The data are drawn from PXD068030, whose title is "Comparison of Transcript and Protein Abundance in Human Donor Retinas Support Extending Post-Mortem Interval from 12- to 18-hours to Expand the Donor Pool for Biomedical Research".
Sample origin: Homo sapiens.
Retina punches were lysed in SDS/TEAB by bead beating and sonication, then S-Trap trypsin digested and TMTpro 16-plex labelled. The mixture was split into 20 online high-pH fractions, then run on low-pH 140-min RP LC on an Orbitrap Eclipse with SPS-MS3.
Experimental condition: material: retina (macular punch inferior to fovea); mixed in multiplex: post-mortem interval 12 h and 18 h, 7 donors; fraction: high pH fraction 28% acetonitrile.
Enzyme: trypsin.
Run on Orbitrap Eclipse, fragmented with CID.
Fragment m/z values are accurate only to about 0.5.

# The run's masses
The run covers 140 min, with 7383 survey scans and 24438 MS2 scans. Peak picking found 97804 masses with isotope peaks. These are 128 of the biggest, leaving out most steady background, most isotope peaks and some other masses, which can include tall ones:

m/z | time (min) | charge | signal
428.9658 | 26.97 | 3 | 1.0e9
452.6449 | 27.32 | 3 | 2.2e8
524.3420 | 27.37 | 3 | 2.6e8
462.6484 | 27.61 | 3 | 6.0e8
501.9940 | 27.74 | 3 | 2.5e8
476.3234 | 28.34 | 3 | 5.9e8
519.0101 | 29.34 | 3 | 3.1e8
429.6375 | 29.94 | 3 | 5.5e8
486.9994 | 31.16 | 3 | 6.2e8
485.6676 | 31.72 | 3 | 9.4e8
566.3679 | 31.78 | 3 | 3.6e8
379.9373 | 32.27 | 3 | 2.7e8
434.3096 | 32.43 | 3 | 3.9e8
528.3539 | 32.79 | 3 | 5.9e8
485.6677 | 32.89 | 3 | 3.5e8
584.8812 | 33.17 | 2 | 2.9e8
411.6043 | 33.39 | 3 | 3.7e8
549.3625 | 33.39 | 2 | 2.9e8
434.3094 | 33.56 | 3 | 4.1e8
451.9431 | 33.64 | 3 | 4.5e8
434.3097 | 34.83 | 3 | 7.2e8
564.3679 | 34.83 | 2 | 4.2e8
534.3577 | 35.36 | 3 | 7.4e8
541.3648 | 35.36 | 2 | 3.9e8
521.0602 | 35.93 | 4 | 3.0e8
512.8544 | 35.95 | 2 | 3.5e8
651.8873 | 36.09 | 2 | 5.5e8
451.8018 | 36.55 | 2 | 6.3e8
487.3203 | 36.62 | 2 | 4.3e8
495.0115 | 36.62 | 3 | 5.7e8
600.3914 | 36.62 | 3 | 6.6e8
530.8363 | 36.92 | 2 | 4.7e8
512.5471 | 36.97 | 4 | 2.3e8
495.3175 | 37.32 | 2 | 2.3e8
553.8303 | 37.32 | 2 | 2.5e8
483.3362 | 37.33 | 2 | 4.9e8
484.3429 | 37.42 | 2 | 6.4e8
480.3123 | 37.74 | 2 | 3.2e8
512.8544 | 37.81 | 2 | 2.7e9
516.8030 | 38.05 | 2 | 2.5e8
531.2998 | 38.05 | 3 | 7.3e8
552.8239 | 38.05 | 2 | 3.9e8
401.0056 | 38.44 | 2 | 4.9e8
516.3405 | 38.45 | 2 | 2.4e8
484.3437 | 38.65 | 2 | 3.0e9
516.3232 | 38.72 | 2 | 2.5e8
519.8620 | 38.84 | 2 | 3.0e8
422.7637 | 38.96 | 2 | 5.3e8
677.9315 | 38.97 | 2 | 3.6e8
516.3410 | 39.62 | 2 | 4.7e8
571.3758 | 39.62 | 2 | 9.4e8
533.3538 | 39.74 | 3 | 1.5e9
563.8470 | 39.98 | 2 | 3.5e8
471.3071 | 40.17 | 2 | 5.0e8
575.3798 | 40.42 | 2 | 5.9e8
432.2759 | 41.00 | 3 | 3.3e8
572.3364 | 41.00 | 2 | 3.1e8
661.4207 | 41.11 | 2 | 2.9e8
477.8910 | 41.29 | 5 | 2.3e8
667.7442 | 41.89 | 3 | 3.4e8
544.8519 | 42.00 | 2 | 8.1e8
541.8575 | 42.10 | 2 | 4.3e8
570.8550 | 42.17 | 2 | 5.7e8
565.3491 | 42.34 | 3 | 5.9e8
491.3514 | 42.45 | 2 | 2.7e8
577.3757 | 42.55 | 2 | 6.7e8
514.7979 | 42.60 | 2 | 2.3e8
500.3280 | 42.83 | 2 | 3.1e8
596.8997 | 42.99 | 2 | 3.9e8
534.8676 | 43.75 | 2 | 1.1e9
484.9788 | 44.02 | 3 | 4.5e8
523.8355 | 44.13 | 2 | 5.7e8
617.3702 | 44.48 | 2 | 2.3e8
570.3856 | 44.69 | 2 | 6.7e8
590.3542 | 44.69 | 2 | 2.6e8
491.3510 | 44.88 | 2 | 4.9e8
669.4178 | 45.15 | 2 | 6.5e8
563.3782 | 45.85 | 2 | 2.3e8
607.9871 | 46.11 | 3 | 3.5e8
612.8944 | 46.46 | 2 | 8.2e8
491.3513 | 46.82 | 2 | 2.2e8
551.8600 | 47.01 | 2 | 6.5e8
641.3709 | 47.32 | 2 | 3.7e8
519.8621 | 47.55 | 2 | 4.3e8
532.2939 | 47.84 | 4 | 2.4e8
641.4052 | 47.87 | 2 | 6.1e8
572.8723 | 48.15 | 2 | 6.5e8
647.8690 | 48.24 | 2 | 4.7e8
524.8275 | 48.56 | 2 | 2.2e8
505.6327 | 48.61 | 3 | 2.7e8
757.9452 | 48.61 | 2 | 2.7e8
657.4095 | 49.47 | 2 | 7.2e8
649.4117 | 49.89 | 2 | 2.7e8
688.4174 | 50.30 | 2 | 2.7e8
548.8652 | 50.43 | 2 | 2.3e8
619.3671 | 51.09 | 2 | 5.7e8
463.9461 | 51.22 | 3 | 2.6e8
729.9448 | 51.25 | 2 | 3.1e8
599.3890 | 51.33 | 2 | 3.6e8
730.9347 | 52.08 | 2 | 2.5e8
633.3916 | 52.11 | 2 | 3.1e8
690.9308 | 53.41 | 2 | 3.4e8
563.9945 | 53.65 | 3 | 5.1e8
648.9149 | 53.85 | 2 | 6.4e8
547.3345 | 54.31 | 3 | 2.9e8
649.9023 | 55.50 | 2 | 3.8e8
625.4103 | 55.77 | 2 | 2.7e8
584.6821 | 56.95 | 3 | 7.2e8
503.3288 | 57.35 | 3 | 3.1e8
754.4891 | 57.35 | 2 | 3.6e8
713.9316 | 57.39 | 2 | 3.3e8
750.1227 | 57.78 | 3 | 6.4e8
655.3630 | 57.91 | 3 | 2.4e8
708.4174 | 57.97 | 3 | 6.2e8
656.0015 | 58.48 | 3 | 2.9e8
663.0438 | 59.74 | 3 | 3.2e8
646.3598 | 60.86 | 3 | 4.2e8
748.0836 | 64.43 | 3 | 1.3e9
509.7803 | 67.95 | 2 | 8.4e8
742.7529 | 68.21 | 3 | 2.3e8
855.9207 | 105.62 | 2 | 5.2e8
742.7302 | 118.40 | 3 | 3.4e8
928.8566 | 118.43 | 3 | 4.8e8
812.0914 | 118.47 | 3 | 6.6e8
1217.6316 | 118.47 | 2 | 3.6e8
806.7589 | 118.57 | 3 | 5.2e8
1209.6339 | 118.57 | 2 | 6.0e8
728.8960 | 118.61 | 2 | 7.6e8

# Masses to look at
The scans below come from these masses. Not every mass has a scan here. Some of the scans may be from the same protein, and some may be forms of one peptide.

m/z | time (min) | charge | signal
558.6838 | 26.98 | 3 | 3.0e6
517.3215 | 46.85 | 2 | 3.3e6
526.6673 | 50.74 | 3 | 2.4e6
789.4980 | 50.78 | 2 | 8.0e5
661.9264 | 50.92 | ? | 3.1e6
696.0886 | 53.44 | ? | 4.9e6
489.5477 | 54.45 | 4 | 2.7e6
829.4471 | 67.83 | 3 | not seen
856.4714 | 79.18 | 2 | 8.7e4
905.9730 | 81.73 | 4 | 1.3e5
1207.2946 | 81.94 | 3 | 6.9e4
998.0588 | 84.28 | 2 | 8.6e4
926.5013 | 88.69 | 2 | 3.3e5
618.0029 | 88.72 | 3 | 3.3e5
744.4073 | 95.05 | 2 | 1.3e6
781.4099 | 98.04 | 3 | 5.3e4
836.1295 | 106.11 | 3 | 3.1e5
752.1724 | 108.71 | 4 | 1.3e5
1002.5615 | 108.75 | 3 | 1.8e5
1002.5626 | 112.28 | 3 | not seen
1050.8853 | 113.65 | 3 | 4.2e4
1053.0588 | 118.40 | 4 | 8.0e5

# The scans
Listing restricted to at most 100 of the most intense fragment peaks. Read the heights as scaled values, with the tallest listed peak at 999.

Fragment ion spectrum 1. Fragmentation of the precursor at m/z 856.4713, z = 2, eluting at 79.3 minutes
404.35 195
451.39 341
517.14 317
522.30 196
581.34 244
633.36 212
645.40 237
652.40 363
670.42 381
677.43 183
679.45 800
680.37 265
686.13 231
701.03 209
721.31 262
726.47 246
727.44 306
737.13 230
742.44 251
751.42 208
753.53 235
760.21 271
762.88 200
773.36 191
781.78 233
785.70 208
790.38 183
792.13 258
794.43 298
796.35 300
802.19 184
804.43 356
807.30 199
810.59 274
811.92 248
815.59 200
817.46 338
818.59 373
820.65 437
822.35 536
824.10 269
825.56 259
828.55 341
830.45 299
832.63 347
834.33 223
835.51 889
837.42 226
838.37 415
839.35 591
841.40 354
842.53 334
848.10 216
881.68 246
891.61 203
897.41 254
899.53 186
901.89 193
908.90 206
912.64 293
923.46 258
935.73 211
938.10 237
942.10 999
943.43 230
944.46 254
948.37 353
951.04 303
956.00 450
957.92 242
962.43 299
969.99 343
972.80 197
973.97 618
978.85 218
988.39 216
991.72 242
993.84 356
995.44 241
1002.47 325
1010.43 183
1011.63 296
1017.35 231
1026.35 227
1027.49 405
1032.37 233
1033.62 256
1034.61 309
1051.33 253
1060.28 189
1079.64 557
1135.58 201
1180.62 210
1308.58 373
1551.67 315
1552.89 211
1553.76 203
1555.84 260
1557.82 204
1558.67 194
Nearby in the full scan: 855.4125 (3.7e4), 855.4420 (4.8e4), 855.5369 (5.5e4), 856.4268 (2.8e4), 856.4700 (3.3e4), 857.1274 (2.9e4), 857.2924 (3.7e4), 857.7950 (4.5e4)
Peak labels: {"679.45": "y5", "794.43": "y6", "1308.58": "y10", "404.35": "b1", "517.14": "b2", "645.40": "b3", "1033.62": "b6", "680.37": "y5 13C"}
Interpretation: (tmtpro)-VLQWSDYEIVR 90%
Source protein: Ras-related protein Rab-7L1 (RAB29, O14966)

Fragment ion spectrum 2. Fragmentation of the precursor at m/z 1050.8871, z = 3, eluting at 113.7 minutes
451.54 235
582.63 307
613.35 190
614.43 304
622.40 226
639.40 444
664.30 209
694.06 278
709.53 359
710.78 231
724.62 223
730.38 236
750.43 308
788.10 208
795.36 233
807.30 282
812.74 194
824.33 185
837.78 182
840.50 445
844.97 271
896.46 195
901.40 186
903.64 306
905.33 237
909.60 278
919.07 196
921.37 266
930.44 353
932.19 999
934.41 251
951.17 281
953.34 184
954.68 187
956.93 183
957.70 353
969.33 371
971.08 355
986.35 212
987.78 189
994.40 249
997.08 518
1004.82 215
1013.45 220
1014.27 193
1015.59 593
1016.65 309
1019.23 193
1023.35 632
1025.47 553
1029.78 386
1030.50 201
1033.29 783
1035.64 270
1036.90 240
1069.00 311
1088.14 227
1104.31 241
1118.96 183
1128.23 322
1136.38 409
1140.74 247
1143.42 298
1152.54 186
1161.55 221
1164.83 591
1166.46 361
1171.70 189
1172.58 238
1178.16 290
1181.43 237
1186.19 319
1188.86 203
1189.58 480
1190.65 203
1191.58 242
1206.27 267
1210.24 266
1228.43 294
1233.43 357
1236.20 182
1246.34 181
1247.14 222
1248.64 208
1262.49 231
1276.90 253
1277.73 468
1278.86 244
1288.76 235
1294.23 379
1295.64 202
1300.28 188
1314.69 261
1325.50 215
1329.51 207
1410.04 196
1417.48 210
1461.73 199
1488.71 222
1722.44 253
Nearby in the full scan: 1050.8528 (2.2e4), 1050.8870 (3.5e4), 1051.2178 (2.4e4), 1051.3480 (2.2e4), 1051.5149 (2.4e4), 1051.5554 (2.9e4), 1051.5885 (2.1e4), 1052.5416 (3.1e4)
Peak labels: {"613.35": "y5", "840.50": "y8", "1189.58": "y11", "1288.76": "y12", "994.40": "y19²⁺", "1136.38": "y22²⁺", "622.40": "b3", "750.43": "b4", "1164.83": "b8", "1277.73": "b9", "896.46": "b14²⁺", "932.19": "b15²⁺", "1488.71": "b26²⁺", "1171.70": "y11-H2O", "1172.58": "y11-NH3", "1190.65": "y11 13C", "1278.86": "b9 13C"}
Interpretation: (tmtpro)-GFLQEGDLISAEVQAVFSDGAVSLHTR 90%
Source protein: Exosome complex component RRP4 (EXOSC2, Q13868)

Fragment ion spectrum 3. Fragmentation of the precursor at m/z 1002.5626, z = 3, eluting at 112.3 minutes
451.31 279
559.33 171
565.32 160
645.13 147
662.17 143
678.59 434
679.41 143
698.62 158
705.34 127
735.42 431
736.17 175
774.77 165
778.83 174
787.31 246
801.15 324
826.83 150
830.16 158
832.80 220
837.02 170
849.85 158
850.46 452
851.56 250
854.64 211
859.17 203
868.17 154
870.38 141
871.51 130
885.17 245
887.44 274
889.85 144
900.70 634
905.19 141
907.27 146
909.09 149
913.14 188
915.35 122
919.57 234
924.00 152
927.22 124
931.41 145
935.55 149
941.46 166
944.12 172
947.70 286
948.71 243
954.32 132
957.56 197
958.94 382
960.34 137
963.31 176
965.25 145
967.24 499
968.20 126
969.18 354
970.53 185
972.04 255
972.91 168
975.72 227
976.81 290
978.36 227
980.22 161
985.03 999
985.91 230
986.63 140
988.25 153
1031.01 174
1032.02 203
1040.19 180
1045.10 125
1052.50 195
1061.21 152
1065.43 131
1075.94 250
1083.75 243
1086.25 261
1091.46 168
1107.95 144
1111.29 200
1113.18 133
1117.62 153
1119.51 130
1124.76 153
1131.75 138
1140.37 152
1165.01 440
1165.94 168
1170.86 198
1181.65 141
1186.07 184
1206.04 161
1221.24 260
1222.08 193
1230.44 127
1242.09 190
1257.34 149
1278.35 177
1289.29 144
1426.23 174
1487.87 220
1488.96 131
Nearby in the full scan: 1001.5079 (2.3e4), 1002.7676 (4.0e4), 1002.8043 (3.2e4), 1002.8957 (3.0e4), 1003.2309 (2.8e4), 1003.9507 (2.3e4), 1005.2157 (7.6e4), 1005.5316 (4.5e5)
Peak labels: {"451.31": "y1", "565.32": "y2", "678.59": "y3", "735.42": "y4", "850.46": "y5", "978.36": "y6", "1091.46": "y7", "705.34": "b4", "1117.62": "b8", "1487.87": "b12", "801.15": "b13²⁺", "900.70": "b15²⁺", "1165.01": "b20²⁺", "1221.24": "b21²⁺", "1278.35": "b22²⁺", "970.53": "b7-H2O", "679.41": "y3 13C", "851.56": "y5 13C", "1488.96": "b12 13C"}
Interpretation: (tmtpro)-ASELPVSEVASILQADLQN(deam)GLNK(tmtpro) 85%
Source protein: Calcium-transporting ATPase type 2C member 1 (ATP2C1, P98194)

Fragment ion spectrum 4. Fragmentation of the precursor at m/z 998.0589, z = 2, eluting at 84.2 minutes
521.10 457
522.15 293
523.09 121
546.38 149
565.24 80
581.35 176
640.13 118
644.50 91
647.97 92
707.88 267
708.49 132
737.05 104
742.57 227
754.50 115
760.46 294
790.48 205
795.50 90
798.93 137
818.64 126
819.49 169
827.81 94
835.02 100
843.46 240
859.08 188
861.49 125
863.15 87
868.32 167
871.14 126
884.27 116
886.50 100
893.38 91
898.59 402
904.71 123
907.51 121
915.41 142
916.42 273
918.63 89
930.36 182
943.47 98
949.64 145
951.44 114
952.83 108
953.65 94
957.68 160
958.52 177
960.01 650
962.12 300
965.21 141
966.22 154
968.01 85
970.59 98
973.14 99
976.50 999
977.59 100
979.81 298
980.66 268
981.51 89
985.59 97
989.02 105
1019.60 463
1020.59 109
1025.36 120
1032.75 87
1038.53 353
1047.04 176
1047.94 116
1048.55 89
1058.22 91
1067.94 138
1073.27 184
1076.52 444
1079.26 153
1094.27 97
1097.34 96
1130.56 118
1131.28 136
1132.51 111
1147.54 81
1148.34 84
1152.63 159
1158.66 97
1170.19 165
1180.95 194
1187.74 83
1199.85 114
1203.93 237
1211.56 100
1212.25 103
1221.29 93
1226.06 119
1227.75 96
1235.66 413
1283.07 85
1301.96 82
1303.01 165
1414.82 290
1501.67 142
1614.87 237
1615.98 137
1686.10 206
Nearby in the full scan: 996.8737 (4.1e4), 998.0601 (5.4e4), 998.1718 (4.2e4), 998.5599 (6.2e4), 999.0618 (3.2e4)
Peak labels: none made
Interpretation: not identified

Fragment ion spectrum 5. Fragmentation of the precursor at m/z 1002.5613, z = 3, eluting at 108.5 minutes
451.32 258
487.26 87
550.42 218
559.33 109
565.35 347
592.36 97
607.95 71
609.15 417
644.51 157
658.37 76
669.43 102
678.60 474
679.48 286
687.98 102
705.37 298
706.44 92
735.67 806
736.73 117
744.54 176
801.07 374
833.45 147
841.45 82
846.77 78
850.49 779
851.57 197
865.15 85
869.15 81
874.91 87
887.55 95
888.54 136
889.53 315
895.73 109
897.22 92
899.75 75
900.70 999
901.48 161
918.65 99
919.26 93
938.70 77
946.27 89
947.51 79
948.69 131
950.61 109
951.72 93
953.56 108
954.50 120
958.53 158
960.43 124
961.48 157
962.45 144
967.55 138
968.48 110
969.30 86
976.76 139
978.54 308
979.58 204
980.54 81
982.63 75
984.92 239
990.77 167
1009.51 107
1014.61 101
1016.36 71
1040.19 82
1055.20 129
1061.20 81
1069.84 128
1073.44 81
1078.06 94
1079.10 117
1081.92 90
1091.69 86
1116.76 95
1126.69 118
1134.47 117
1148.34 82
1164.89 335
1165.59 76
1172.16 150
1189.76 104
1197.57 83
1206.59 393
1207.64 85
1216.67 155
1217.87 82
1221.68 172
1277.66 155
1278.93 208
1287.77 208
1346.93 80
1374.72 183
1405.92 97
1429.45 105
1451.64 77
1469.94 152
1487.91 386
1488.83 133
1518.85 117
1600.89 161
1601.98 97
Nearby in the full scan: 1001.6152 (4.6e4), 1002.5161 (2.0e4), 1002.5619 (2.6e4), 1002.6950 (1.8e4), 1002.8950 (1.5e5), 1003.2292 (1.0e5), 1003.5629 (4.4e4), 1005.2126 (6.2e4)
Same precursor as scan 3, but 4 min earlier. Shared peaks include scan 3's b15²⁺, b20²⁺, y1, y2, y3, y5, y6 and y7.
Peak labels: {"451.32": "y1", "565.35": "y2", "678.60": "y3", "850.49": "y5", "978.54": "y6", "1091.69": "y7", "1206.59": "y8", "1277.66": "y9", "1518.85": "y11", "895.73": "y14²⁺", "1009.51": "y16²⁺", "592.36": "b3", "705.37": "b4", "1216.67": "b9", "1287.77": "b10", "1374.72": "b11", "687.98": "b11²⁺", "1487.91": "b12", "744.54": "b12²⁺", "1600.89": "b13", "801.07": "b13²⁺", "865.15": "b14²⁺", "900.70": "b15²⁺", "1014.61": "b17²⁺", "1164.89": "b20²⁺", "833.45": "y5-NH3", "961.48": "y6-NH3", "735.67": "b12-H2O²⁺ or y4", "706.44": "b4 13C", "851.57": "y5 13C", "979.58": "y6 13C", "1217.87": "b9 13C", "1488.83": "b12 13C", "1601.98": "b13 13C"}
Interpretation: (tmtpro)-ASELPVSEVASILQADLQN(deam)GLNK(tmtpro) 98%
Source protein: Calcium-transporting ATPase type 2C member 1 (ATP2C1, P98194)

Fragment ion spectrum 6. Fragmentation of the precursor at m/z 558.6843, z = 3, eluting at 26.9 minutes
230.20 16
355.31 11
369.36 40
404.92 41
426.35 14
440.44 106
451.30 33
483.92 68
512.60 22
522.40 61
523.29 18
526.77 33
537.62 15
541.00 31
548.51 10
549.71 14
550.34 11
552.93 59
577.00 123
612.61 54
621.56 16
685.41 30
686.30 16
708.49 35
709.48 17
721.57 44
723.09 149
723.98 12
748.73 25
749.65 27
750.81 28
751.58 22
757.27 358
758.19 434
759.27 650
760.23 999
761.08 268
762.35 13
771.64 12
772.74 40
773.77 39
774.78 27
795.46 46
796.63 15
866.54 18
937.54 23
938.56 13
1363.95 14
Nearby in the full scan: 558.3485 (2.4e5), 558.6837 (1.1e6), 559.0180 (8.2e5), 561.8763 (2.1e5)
Peak labels: {"451.30": "y1", "522.40": "y2", "708.49": "y4", "795.46": "y5", "866.54": "y6", "937.54": "y7", "369.36": "b1²⁺", "404.92": "b2²⁺", "440.44": "b3²⁺", "483.92": "b4²⁺", "512.60": "b5²⁺", "577.00": "b6²⁺", "612.61": "b7²⁺", "552.93": "precursor-H2O³⁺", "523.29": "y2 13C", "796.63": "y5 13C", "938.56": "y7 13C"}
Interpretation: (tmtpro)-K(tmtpro)AASGEAK(tmtpro) 90%
Source protein: Histone H1.4 (H1-4, P10412) (or a close relative)

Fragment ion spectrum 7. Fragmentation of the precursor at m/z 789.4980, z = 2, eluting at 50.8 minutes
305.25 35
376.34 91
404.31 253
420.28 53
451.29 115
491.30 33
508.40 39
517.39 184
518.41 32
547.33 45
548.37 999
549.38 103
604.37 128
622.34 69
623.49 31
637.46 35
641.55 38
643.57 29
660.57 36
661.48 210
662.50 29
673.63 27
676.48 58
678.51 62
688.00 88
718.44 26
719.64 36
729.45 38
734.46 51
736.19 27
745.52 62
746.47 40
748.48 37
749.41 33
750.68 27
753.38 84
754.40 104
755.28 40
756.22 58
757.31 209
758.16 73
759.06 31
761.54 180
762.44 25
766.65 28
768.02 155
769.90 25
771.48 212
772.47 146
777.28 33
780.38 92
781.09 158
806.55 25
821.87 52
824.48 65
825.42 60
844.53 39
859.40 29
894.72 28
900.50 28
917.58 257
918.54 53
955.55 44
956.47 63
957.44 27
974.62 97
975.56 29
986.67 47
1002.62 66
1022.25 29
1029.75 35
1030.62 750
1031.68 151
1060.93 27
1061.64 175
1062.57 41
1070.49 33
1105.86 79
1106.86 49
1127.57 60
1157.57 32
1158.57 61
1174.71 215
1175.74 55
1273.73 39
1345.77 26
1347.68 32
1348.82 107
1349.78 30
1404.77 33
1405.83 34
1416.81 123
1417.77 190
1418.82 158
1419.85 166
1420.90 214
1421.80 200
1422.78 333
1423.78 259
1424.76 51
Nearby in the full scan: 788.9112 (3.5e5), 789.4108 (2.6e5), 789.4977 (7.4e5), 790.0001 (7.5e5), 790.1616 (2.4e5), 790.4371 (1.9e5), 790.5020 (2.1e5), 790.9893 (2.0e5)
Peak labels: {"451.29": "y1", "548.37": "y2", "974.62": "y6", "1061.64": "y7", "1174.71": "y8", "404.31": "b1", "517.39": "b2", "604.37": "b3", "1030.62": "b7", "771.48": "b5-H2O", "376.34": "a1", "761.54": "a5", "1002.62": "a7", "661.48": "y3 or b4", "917.58": "y5 or b6", "780.38": "precursor-H2O²⁺", "518.41": "b2 13C", "549.38": "y2 13C", "975.56": "y6 13C", "1031.68": "b7 13C", "1062.57": "y7 13C", "1175.74": "y8 13C"}
Interpretation: (tmtpro)-VISGQQLPK(tmtpro) 99%
Source protein: 1-phosphatidylinositol 4,5-bisphosphate phosphodiesterase delta-4 (PLCD4, Q9BRC7) (or a close relative)

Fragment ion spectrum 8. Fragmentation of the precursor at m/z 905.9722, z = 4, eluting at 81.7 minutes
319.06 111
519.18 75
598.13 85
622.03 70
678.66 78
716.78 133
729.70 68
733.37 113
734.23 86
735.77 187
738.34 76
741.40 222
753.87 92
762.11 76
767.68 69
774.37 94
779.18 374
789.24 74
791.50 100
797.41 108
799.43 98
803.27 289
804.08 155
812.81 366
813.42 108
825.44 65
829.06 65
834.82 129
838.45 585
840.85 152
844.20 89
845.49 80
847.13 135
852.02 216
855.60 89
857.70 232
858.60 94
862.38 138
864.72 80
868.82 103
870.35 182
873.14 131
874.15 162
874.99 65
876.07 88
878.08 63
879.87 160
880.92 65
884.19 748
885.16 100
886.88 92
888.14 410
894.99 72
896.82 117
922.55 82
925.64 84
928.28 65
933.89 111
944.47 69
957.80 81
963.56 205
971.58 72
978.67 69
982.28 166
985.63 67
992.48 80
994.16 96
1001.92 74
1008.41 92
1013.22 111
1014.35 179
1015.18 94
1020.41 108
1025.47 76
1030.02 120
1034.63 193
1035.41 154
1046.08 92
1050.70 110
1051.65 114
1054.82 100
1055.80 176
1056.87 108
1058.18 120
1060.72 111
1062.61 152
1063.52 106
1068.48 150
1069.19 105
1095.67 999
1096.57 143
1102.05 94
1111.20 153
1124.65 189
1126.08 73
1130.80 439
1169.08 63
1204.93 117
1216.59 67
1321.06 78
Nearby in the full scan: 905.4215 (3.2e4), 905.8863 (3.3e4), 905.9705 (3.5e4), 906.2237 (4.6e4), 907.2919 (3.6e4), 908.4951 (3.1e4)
Peak labels: {"319.06": "y3", "519.18": "y5", "733.37": "y7", "862.38": "y8", "963.56": "y9", "1050.70": "y10", "622.03": "b5²⁺", "678.66": "b6²⁺", "779.18": "b8²⁺", "884.19": "b10²⁺", "1054.82": "b13²⁺", "1111.20": "b14²⁺", "845.49": "y8-NH3", "1062.61": "b4-NH3", "1063.52": "b4-NH3 13C"}
Interpretation: (tmtpro)-K(tmtpro)LDNYLNSPLPDEIDAYSTEDVTVSGR as its M+1 isotope 98%
Source protein: Chloride intracellular channel protein 6 (CLIC6, Q96NY7)

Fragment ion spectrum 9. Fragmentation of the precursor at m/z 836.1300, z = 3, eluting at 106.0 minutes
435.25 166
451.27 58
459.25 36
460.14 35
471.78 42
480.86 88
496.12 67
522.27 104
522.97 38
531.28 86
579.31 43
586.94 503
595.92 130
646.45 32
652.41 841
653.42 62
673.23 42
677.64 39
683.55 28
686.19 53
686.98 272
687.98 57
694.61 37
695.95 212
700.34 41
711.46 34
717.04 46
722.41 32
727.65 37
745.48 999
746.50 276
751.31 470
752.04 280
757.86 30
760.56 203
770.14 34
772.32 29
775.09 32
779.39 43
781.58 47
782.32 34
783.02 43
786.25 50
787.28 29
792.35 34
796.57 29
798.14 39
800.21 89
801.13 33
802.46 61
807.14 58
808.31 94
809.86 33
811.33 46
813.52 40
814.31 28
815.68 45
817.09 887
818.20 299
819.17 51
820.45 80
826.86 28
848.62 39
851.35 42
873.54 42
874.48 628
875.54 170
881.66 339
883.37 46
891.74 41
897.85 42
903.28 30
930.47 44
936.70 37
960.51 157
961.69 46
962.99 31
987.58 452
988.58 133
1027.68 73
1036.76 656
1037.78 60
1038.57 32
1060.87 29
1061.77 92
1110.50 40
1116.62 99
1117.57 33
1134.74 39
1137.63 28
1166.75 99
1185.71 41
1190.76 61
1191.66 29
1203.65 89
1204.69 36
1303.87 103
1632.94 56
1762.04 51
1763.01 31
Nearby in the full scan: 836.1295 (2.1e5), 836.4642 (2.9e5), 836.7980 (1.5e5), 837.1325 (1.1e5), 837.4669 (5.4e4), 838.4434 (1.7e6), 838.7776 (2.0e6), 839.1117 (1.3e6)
Peak labels: {"435.25": "y3", "745.48": "y6", "874.48": "y7", "987.58": "y8", "1116.62": "y9", "1203.65": "y10", "646.45": "b3", "960.51": "b6", "480.86": "b6²⁺", "1061.77": "b7", "531.28": "b7²⁺", "1190.76": "b8", "595.92": "b8²⁺", "1303.87": "b9", "652.41": "b9²⁺", "695.95": "b10²⁺", "1632.94": "b12", "817.09": "b12²⁺", "1762.04": "b13", "881.66": "b13²⁺", "1036.76": "b16²⁺", "1166.75": "b18²⁺", "686.98": "b10-H2O²⁺", "751.31": "b11-H2O²⁺", "760.56": "b4 or b11²⁺", "746.50": "y6 13C", "875.54": "y7 13C", "961.69": "b6 13C", "988.58": "y8 13C", "1117.57": "y9 13C", "1191.66": "b8 13C", "1204.69": "y10 13C", "1763.01": "b13 13C"}
Interpretation: (tmtpro)-EVLNSITELSEIEPNVFLR 99%
Source protein: Golgi-specific brefeldin A-resistance guanine nucleotide exchange factor 1 (GBF1, Q92538)

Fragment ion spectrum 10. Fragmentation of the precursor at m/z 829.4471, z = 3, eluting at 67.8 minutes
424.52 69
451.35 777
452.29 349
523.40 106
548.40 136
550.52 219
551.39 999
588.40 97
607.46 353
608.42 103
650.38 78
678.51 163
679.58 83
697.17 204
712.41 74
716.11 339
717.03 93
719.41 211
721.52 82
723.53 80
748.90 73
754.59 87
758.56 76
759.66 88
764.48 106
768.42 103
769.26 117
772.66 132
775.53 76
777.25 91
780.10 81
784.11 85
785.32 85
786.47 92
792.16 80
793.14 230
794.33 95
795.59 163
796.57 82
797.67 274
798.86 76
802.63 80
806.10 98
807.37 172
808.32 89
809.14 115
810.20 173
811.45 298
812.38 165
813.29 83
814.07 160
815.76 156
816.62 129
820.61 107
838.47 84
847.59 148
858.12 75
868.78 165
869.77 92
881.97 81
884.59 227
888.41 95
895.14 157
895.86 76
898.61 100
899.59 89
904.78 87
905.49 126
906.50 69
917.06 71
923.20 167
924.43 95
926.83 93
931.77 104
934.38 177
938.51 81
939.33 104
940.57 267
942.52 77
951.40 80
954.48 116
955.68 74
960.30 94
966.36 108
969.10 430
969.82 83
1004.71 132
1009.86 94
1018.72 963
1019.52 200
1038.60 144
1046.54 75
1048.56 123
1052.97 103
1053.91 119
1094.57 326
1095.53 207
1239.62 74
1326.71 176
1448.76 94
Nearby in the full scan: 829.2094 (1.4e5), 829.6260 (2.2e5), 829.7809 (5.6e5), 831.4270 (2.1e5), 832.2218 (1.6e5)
Peak labels: {"451.35": "y1", "550.52": "y2", "607.46": "y3", "678.51": "y4", "838.47": "y5", "1038.60": "y7", "697.17": "y11²⁺", "820.61": "y13²⁺", "884.59": "y14²⁺", "719.41": "b4", "847.59": "b5", "1094.57": "b7", "1448.76": "b11", "940.57": "b15²⁺", "969.10": "b16²⁺", "1018.72": "b17²⁺", "716.11": "b11-H2O²⁺", "608.42": "y3 13C", "679.58": "y4 13C", "1095.53": "b7 13C"}
Interpretation: (tmtpro)-DSLVQSC(cam)PGSLSLC(cam)AGVK(tmtpro) 99%
Source protein: Serine/arginine repetitive matrix protein 2 (SRRM2, Q9UQ35)

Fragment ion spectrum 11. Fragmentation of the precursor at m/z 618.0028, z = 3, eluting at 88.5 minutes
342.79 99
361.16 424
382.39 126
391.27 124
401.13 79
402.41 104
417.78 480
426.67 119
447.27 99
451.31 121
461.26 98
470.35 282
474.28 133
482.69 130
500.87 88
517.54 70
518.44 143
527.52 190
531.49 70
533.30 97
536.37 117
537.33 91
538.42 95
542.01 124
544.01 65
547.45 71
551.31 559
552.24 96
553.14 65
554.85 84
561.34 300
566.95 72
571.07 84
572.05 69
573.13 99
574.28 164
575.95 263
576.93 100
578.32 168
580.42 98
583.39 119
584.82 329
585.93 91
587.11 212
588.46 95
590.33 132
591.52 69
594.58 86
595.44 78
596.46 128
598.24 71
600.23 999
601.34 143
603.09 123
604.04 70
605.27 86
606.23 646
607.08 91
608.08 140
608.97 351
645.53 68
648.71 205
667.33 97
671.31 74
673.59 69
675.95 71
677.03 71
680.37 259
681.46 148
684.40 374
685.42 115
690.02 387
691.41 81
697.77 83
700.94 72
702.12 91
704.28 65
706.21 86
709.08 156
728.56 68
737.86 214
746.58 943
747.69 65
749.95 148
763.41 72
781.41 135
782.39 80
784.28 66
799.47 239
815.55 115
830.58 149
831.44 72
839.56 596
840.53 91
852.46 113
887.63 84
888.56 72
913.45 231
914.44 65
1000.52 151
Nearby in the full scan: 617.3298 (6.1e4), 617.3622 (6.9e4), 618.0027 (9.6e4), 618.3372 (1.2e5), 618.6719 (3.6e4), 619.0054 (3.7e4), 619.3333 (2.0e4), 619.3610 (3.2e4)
Peak labels: {"361.16": "y2", "474.28": "y3", "684.40": "y5", "799.47": "y6", "913.45": "y7", "1000.52": "y8", "500.87": "y8²⁺", "536.37": "y9²⁺", "533.30": "b2", "680.37": "b3", "781.41": "b4", "852.46": "b5", "470.35": "b6²⁺", "584.82": "b8²⁺", "690.02": "b10²⁺", "746.58": "b11²⁺", "839.56": "b12²⁺", "667.33": "y5-NH3", "763.41": "b4-H2O", "681.46": "b3 13C", "685.42": "y5 13C", "782.39": "b4 13C", "914.44": "y7 13C"}
Interpretation: (tmtpro)-DLFTASNDPLLWR 99%
Source protein: F-box only protein 7 (FBXO7, Q9Y3I1)

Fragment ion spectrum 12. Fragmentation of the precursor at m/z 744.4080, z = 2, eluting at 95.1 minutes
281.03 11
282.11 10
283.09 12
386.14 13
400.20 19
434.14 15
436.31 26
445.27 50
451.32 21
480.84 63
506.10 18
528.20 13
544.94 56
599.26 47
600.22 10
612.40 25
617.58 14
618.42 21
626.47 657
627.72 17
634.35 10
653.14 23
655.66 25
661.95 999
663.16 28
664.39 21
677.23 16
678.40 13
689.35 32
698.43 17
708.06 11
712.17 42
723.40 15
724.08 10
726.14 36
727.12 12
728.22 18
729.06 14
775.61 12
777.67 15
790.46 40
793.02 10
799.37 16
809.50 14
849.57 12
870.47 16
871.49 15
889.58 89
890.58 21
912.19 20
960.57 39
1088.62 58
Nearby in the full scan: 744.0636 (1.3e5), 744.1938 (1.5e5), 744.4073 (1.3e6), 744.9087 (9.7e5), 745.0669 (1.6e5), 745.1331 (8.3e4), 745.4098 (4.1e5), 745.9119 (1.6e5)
Peak labels: {"599.26": "y5", "618.42": "b3", "689.35": "b4", "790.46": "b5", "889.58": "b6", "960.57": "b7", "1088.62": "b8", "600.22": "y5 13C", "890.58": "b6 13C"}
Interpretation: (tmtpro)-DVVATVAQYAF 90%
Source protein: 1-phosphatidylinositol 4,5-bisphosphate phosphodiesterase delta-4 (PLCD4, Q9BRC7)

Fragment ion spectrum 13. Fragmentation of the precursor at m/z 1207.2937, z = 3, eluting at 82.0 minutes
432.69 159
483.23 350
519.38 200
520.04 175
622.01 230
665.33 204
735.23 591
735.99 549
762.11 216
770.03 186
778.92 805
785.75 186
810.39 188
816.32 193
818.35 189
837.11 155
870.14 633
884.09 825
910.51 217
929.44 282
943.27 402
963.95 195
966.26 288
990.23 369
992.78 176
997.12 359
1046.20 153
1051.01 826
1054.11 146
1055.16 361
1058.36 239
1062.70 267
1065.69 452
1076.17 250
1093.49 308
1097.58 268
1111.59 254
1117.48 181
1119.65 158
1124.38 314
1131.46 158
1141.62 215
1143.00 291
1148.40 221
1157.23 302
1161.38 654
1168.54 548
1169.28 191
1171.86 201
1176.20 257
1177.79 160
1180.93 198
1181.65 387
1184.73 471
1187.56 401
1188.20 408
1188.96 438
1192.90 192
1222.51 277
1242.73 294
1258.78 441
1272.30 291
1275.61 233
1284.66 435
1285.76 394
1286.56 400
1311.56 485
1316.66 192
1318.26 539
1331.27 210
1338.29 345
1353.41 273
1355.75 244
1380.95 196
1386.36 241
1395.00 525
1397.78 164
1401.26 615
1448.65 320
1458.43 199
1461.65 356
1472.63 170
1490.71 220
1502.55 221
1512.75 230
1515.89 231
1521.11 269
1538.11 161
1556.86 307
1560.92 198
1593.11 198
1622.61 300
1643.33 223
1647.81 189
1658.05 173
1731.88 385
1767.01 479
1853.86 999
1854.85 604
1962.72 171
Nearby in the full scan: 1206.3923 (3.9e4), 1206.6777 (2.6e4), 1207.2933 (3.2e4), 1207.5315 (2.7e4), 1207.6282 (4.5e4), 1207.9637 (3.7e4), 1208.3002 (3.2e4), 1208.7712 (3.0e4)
Peak labels: {"519.38": "y5", "1284.66": "y12", "1512.75": "y14", "1853.86": "y17", "1076.17": "y20²⁺", "483.23": "b3²⁺", "1242.73": "b5", "622.01": "b5²⁺", "1355.75": "b6", "1556.86": "b8", "778.92": "b8²⁺", "1767.01": "b10", "884.09": "b10²⁺", "990.23": "b12²⁺", "1111.59": "b14²⁺", "1168.54": "b15²⁺", "1062.70": "b4-NH3", "1854.85": "y17 13C"}
Interpretation: (tmtpro)-K(tmtpro)LDNYLNSPLPDEIDAYSTEDVTVSGR 99%
Source protein: Chloride intracellular channel protein 6 (CLIC6, Q96NY7)

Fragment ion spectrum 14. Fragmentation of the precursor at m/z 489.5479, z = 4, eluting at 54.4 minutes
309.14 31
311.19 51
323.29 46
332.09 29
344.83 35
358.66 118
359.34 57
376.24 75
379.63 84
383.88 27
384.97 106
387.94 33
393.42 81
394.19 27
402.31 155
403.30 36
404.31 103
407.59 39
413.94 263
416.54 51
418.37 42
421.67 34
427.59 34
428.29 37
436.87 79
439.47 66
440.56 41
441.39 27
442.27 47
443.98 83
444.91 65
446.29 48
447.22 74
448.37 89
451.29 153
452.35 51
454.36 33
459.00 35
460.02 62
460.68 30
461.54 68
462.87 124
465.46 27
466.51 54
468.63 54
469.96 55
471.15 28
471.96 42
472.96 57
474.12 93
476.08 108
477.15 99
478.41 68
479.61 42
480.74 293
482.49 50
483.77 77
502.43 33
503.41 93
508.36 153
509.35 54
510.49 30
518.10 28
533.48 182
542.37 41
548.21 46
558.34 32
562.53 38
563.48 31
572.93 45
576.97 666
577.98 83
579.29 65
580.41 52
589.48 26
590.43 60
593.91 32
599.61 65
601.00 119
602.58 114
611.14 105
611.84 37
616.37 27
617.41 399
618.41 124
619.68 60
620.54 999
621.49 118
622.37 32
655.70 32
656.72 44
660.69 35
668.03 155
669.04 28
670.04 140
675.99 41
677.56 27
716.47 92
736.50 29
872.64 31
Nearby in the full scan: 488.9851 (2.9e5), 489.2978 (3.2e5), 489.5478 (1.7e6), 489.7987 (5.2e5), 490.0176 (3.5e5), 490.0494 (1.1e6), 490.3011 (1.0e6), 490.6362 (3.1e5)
Peak labels: {"451.29": "y1", "508.36": "y2", "621.49": "y3", "448.37": "y5²⁺", "533.48": "y7²⁺", "576.97": "y8²⁺", "620.54": "y9²⁺", "670.04": "y10²⁺", "404.31": "b1", "503.41": "b2", "617.41": "b3", "716.47": "b4", "668.03": "b10²⁺", "452.35": "y1 13C", "509.35": "y2 13C", "618.41": "b3 13C", "622.37": "y3 13C"}
Interpretation: (tmtpro)-VVNVSSVAHHIGK(tmtpro) 99%
Source protein: Retinol dehydrogenase 12 (RDH12, Q96NR8)

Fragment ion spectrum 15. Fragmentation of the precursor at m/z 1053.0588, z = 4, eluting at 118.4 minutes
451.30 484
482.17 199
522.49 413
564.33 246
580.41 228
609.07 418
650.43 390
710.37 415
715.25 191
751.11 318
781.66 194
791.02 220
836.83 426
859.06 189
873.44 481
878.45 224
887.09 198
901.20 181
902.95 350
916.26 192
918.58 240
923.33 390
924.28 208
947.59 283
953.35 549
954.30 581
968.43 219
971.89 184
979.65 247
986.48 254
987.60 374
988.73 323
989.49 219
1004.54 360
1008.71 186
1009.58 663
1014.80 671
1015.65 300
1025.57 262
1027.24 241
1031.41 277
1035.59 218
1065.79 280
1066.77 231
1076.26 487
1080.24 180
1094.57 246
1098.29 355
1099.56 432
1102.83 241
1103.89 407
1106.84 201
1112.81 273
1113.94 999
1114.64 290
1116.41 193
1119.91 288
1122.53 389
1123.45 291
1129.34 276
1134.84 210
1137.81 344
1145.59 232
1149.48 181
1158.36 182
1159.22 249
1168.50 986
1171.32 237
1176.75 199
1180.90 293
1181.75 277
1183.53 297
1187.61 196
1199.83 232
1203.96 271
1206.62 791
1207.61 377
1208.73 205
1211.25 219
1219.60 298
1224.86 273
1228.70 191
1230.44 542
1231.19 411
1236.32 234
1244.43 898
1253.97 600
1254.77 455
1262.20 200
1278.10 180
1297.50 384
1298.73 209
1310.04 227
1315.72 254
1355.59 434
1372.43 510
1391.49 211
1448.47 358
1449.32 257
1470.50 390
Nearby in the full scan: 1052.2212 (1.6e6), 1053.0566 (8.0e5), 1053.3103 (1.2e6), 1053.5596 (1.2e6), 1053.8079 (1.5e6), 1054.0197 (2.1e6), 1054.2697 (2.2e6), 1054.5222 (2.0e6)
Peak labels: {"451.30": "y1", "522.49": "y2", "650.43": "y4", "878.45": "y6", "1253.97": "y9", "1355.59": "y23²⁺", "1145.59": "b8", "1315.72": "b10", "1065.79": "b18²⁺", "1122.53": "b19²⁺", "1254.77": "y9 13C"}
Interpretation: (tmtpro)-YFVSSGSIAVNADSSVQLLAEEAVTLDM(ox)LDLGAAK(tmtpro) 90%
Source protein: ATP synthase F(1) complex subunit delta, mitochondrial (ATP5F1D, P30049)

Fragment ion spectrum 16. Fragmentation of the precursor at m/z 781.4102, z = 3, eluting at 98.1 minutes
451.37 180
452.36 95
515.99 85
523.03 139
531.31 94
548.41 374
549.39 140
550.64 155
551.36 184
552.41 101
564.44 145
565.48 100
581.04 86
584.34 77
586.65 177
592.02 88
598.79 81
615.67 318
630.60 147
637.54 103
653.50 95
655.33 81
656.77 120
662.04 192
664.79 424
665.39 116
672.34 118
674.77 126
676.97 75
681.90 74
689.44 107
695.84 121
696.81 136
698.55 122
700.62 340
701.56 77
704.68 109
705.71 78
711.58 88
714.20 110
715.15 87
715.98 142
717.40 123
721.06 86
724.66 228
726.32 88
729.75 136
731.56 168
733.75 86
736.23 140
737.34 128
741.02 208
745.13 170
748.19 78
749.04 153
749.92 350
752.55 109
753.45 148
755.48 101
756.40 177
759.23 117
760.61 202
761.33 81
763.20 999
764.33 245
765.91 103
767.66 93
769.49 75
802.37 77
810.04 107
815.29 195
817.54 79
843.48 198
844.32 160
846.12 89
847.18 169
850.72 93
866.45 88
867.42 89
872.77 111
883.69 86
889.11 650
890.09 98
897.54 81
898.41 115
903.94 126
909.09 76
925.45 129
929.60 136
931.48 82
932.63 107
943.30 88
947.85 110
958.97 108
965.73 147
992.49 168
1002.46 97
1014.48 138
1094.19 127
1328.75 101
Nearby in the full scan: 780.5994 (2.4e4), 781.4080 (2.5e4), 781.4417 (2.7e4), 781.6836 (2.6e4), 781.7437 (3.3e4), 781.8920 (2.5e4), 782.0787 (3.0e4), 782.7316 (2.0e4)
Peak labels: {"655.33": "y5", "815.29": "y6", "943.30": "y7", "1014.48": "y8", "656.77": "y12²⁺", "531.31": "b2", "630.60": "b3", "931.48": "b5", "615.67": "b9²⁺", "1328.75": "b10", "664.79": "b10²⁺", "700.62": "b11²⁺", "909.09": "b14²⁺", "965.73": "b15²⁺", "1094.19": "b17²⁺", "548.41": "y9-H2O²⁺"}
Interpretation: (tmtpro)-IIVWDVAAGVAQC(cam)EIQEH 90%
Source protein: WD repeat-containing protein 11 (WDR11, Q9BZH6)

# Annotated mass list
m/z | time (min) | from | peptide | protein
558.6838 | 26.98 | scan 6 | (tmtpro)-K(tmtpro)AASGEAK(tmtpro) | H1-4 (or a close relative)
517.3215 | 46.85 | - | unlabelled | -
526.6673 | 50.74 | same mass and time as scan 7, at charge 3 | (tmtpro)-VISGQQLPK(tmtpro) | PLCD4 (or a close relative)
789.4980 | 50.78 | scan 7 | (tmtpro)-VISGQQLPK(tmtpro) | PLCD4 (or a close relative)
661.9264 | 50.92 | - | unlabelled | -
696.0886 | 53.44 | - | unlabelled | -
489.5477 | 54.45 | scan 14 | (tmtpro)-VVNVSSVAHHIGK(tmtpro) | RDH12
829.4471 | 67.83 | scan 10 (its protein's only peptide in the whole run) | (tmtpro)-DSLVQSC(cam)PGSLSLC(cam)AGVK(tmtpro) | SRRM2 (rests on one peptide)
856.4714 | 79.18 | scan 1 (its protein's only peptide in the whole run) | (tmtpro)-VLQWSDYEIVR | RAB29 (rests on one peptide)
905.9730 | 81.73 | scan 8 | (tmtpro)-K(tmtpro)LDNYLNSPLPDEIDAYSTEDVTVSGR as its M+1 isotope | CLIC6
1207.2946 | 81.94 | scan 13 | (tmtpro)-K(tmtpro)LDNYLNSPLPDEIDAYSTEDVTVSGR | CLIC6
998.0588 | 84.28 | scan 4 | unlabelled | -
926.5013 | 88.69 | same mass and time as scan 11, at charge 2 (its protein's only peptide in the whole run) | (tmtpro)-DLFTASNDPLLWR | FBXO7 (rests on one peptide)
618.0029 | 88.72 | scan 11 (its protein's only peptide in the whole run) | (tmtpro)-DLFTASNDPLLWR | FBXO7 (rests on one peptide)
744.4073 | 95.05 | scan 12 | (tmtpro)-DVVATVAQYAF | PLCD4
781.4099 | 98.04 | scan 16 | (tmtpro)-IIVWDVAAGVAQC(cam)EIQEH | WDR11
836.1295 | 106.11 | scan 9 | (tmtpro)-EVLNSITELSEIEPNVFLR | GBF1
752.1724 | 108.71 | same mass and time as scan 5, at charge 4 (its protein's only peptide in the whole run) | (tmtpro)-ASELPVSEVASILQADLQN(deam)GLNK(tmtpro) | ATP2C1 (rests on one peptide)
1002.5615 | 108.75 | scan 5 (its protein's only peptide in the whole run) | (tmtpro)-ASELPVSEVASILQADLQN(deam)GLNK(tmtpro) | ATP2C1 (rests on one peptide)
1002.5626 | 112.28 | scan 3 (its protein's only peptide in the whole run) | (tmtpro)-ASELPVSEVASILQADLQN(deam)GLNK(tmtpro) | ATP2C1 (rests on one peptide)
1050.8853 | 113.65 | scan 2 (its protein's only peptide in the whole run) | (tmtpro)-GFLQEGDLISAEVQAVFSDGAVSLHTR | EXOSC2 (rests on one peptide)
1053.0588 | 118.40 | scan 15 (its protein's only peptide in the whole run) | (tmtpro)-YFVSSGSIAVNADSSVQLLAEEAVTLDM(ox)LDLGAAK(tmtpro) | ATP5F1D (rests on one peptide)

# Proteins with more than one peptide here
- Scans 7 and 12: 2 peptides of 1-phosphatidylinositol 4,5-bisphosphate phosphodiesterase delta-4 (PLCD4, Q9BRC7). These scans cover residues 362-372 and 633-641 of its 762 residues. 1 of the peptides could also come from a close relative.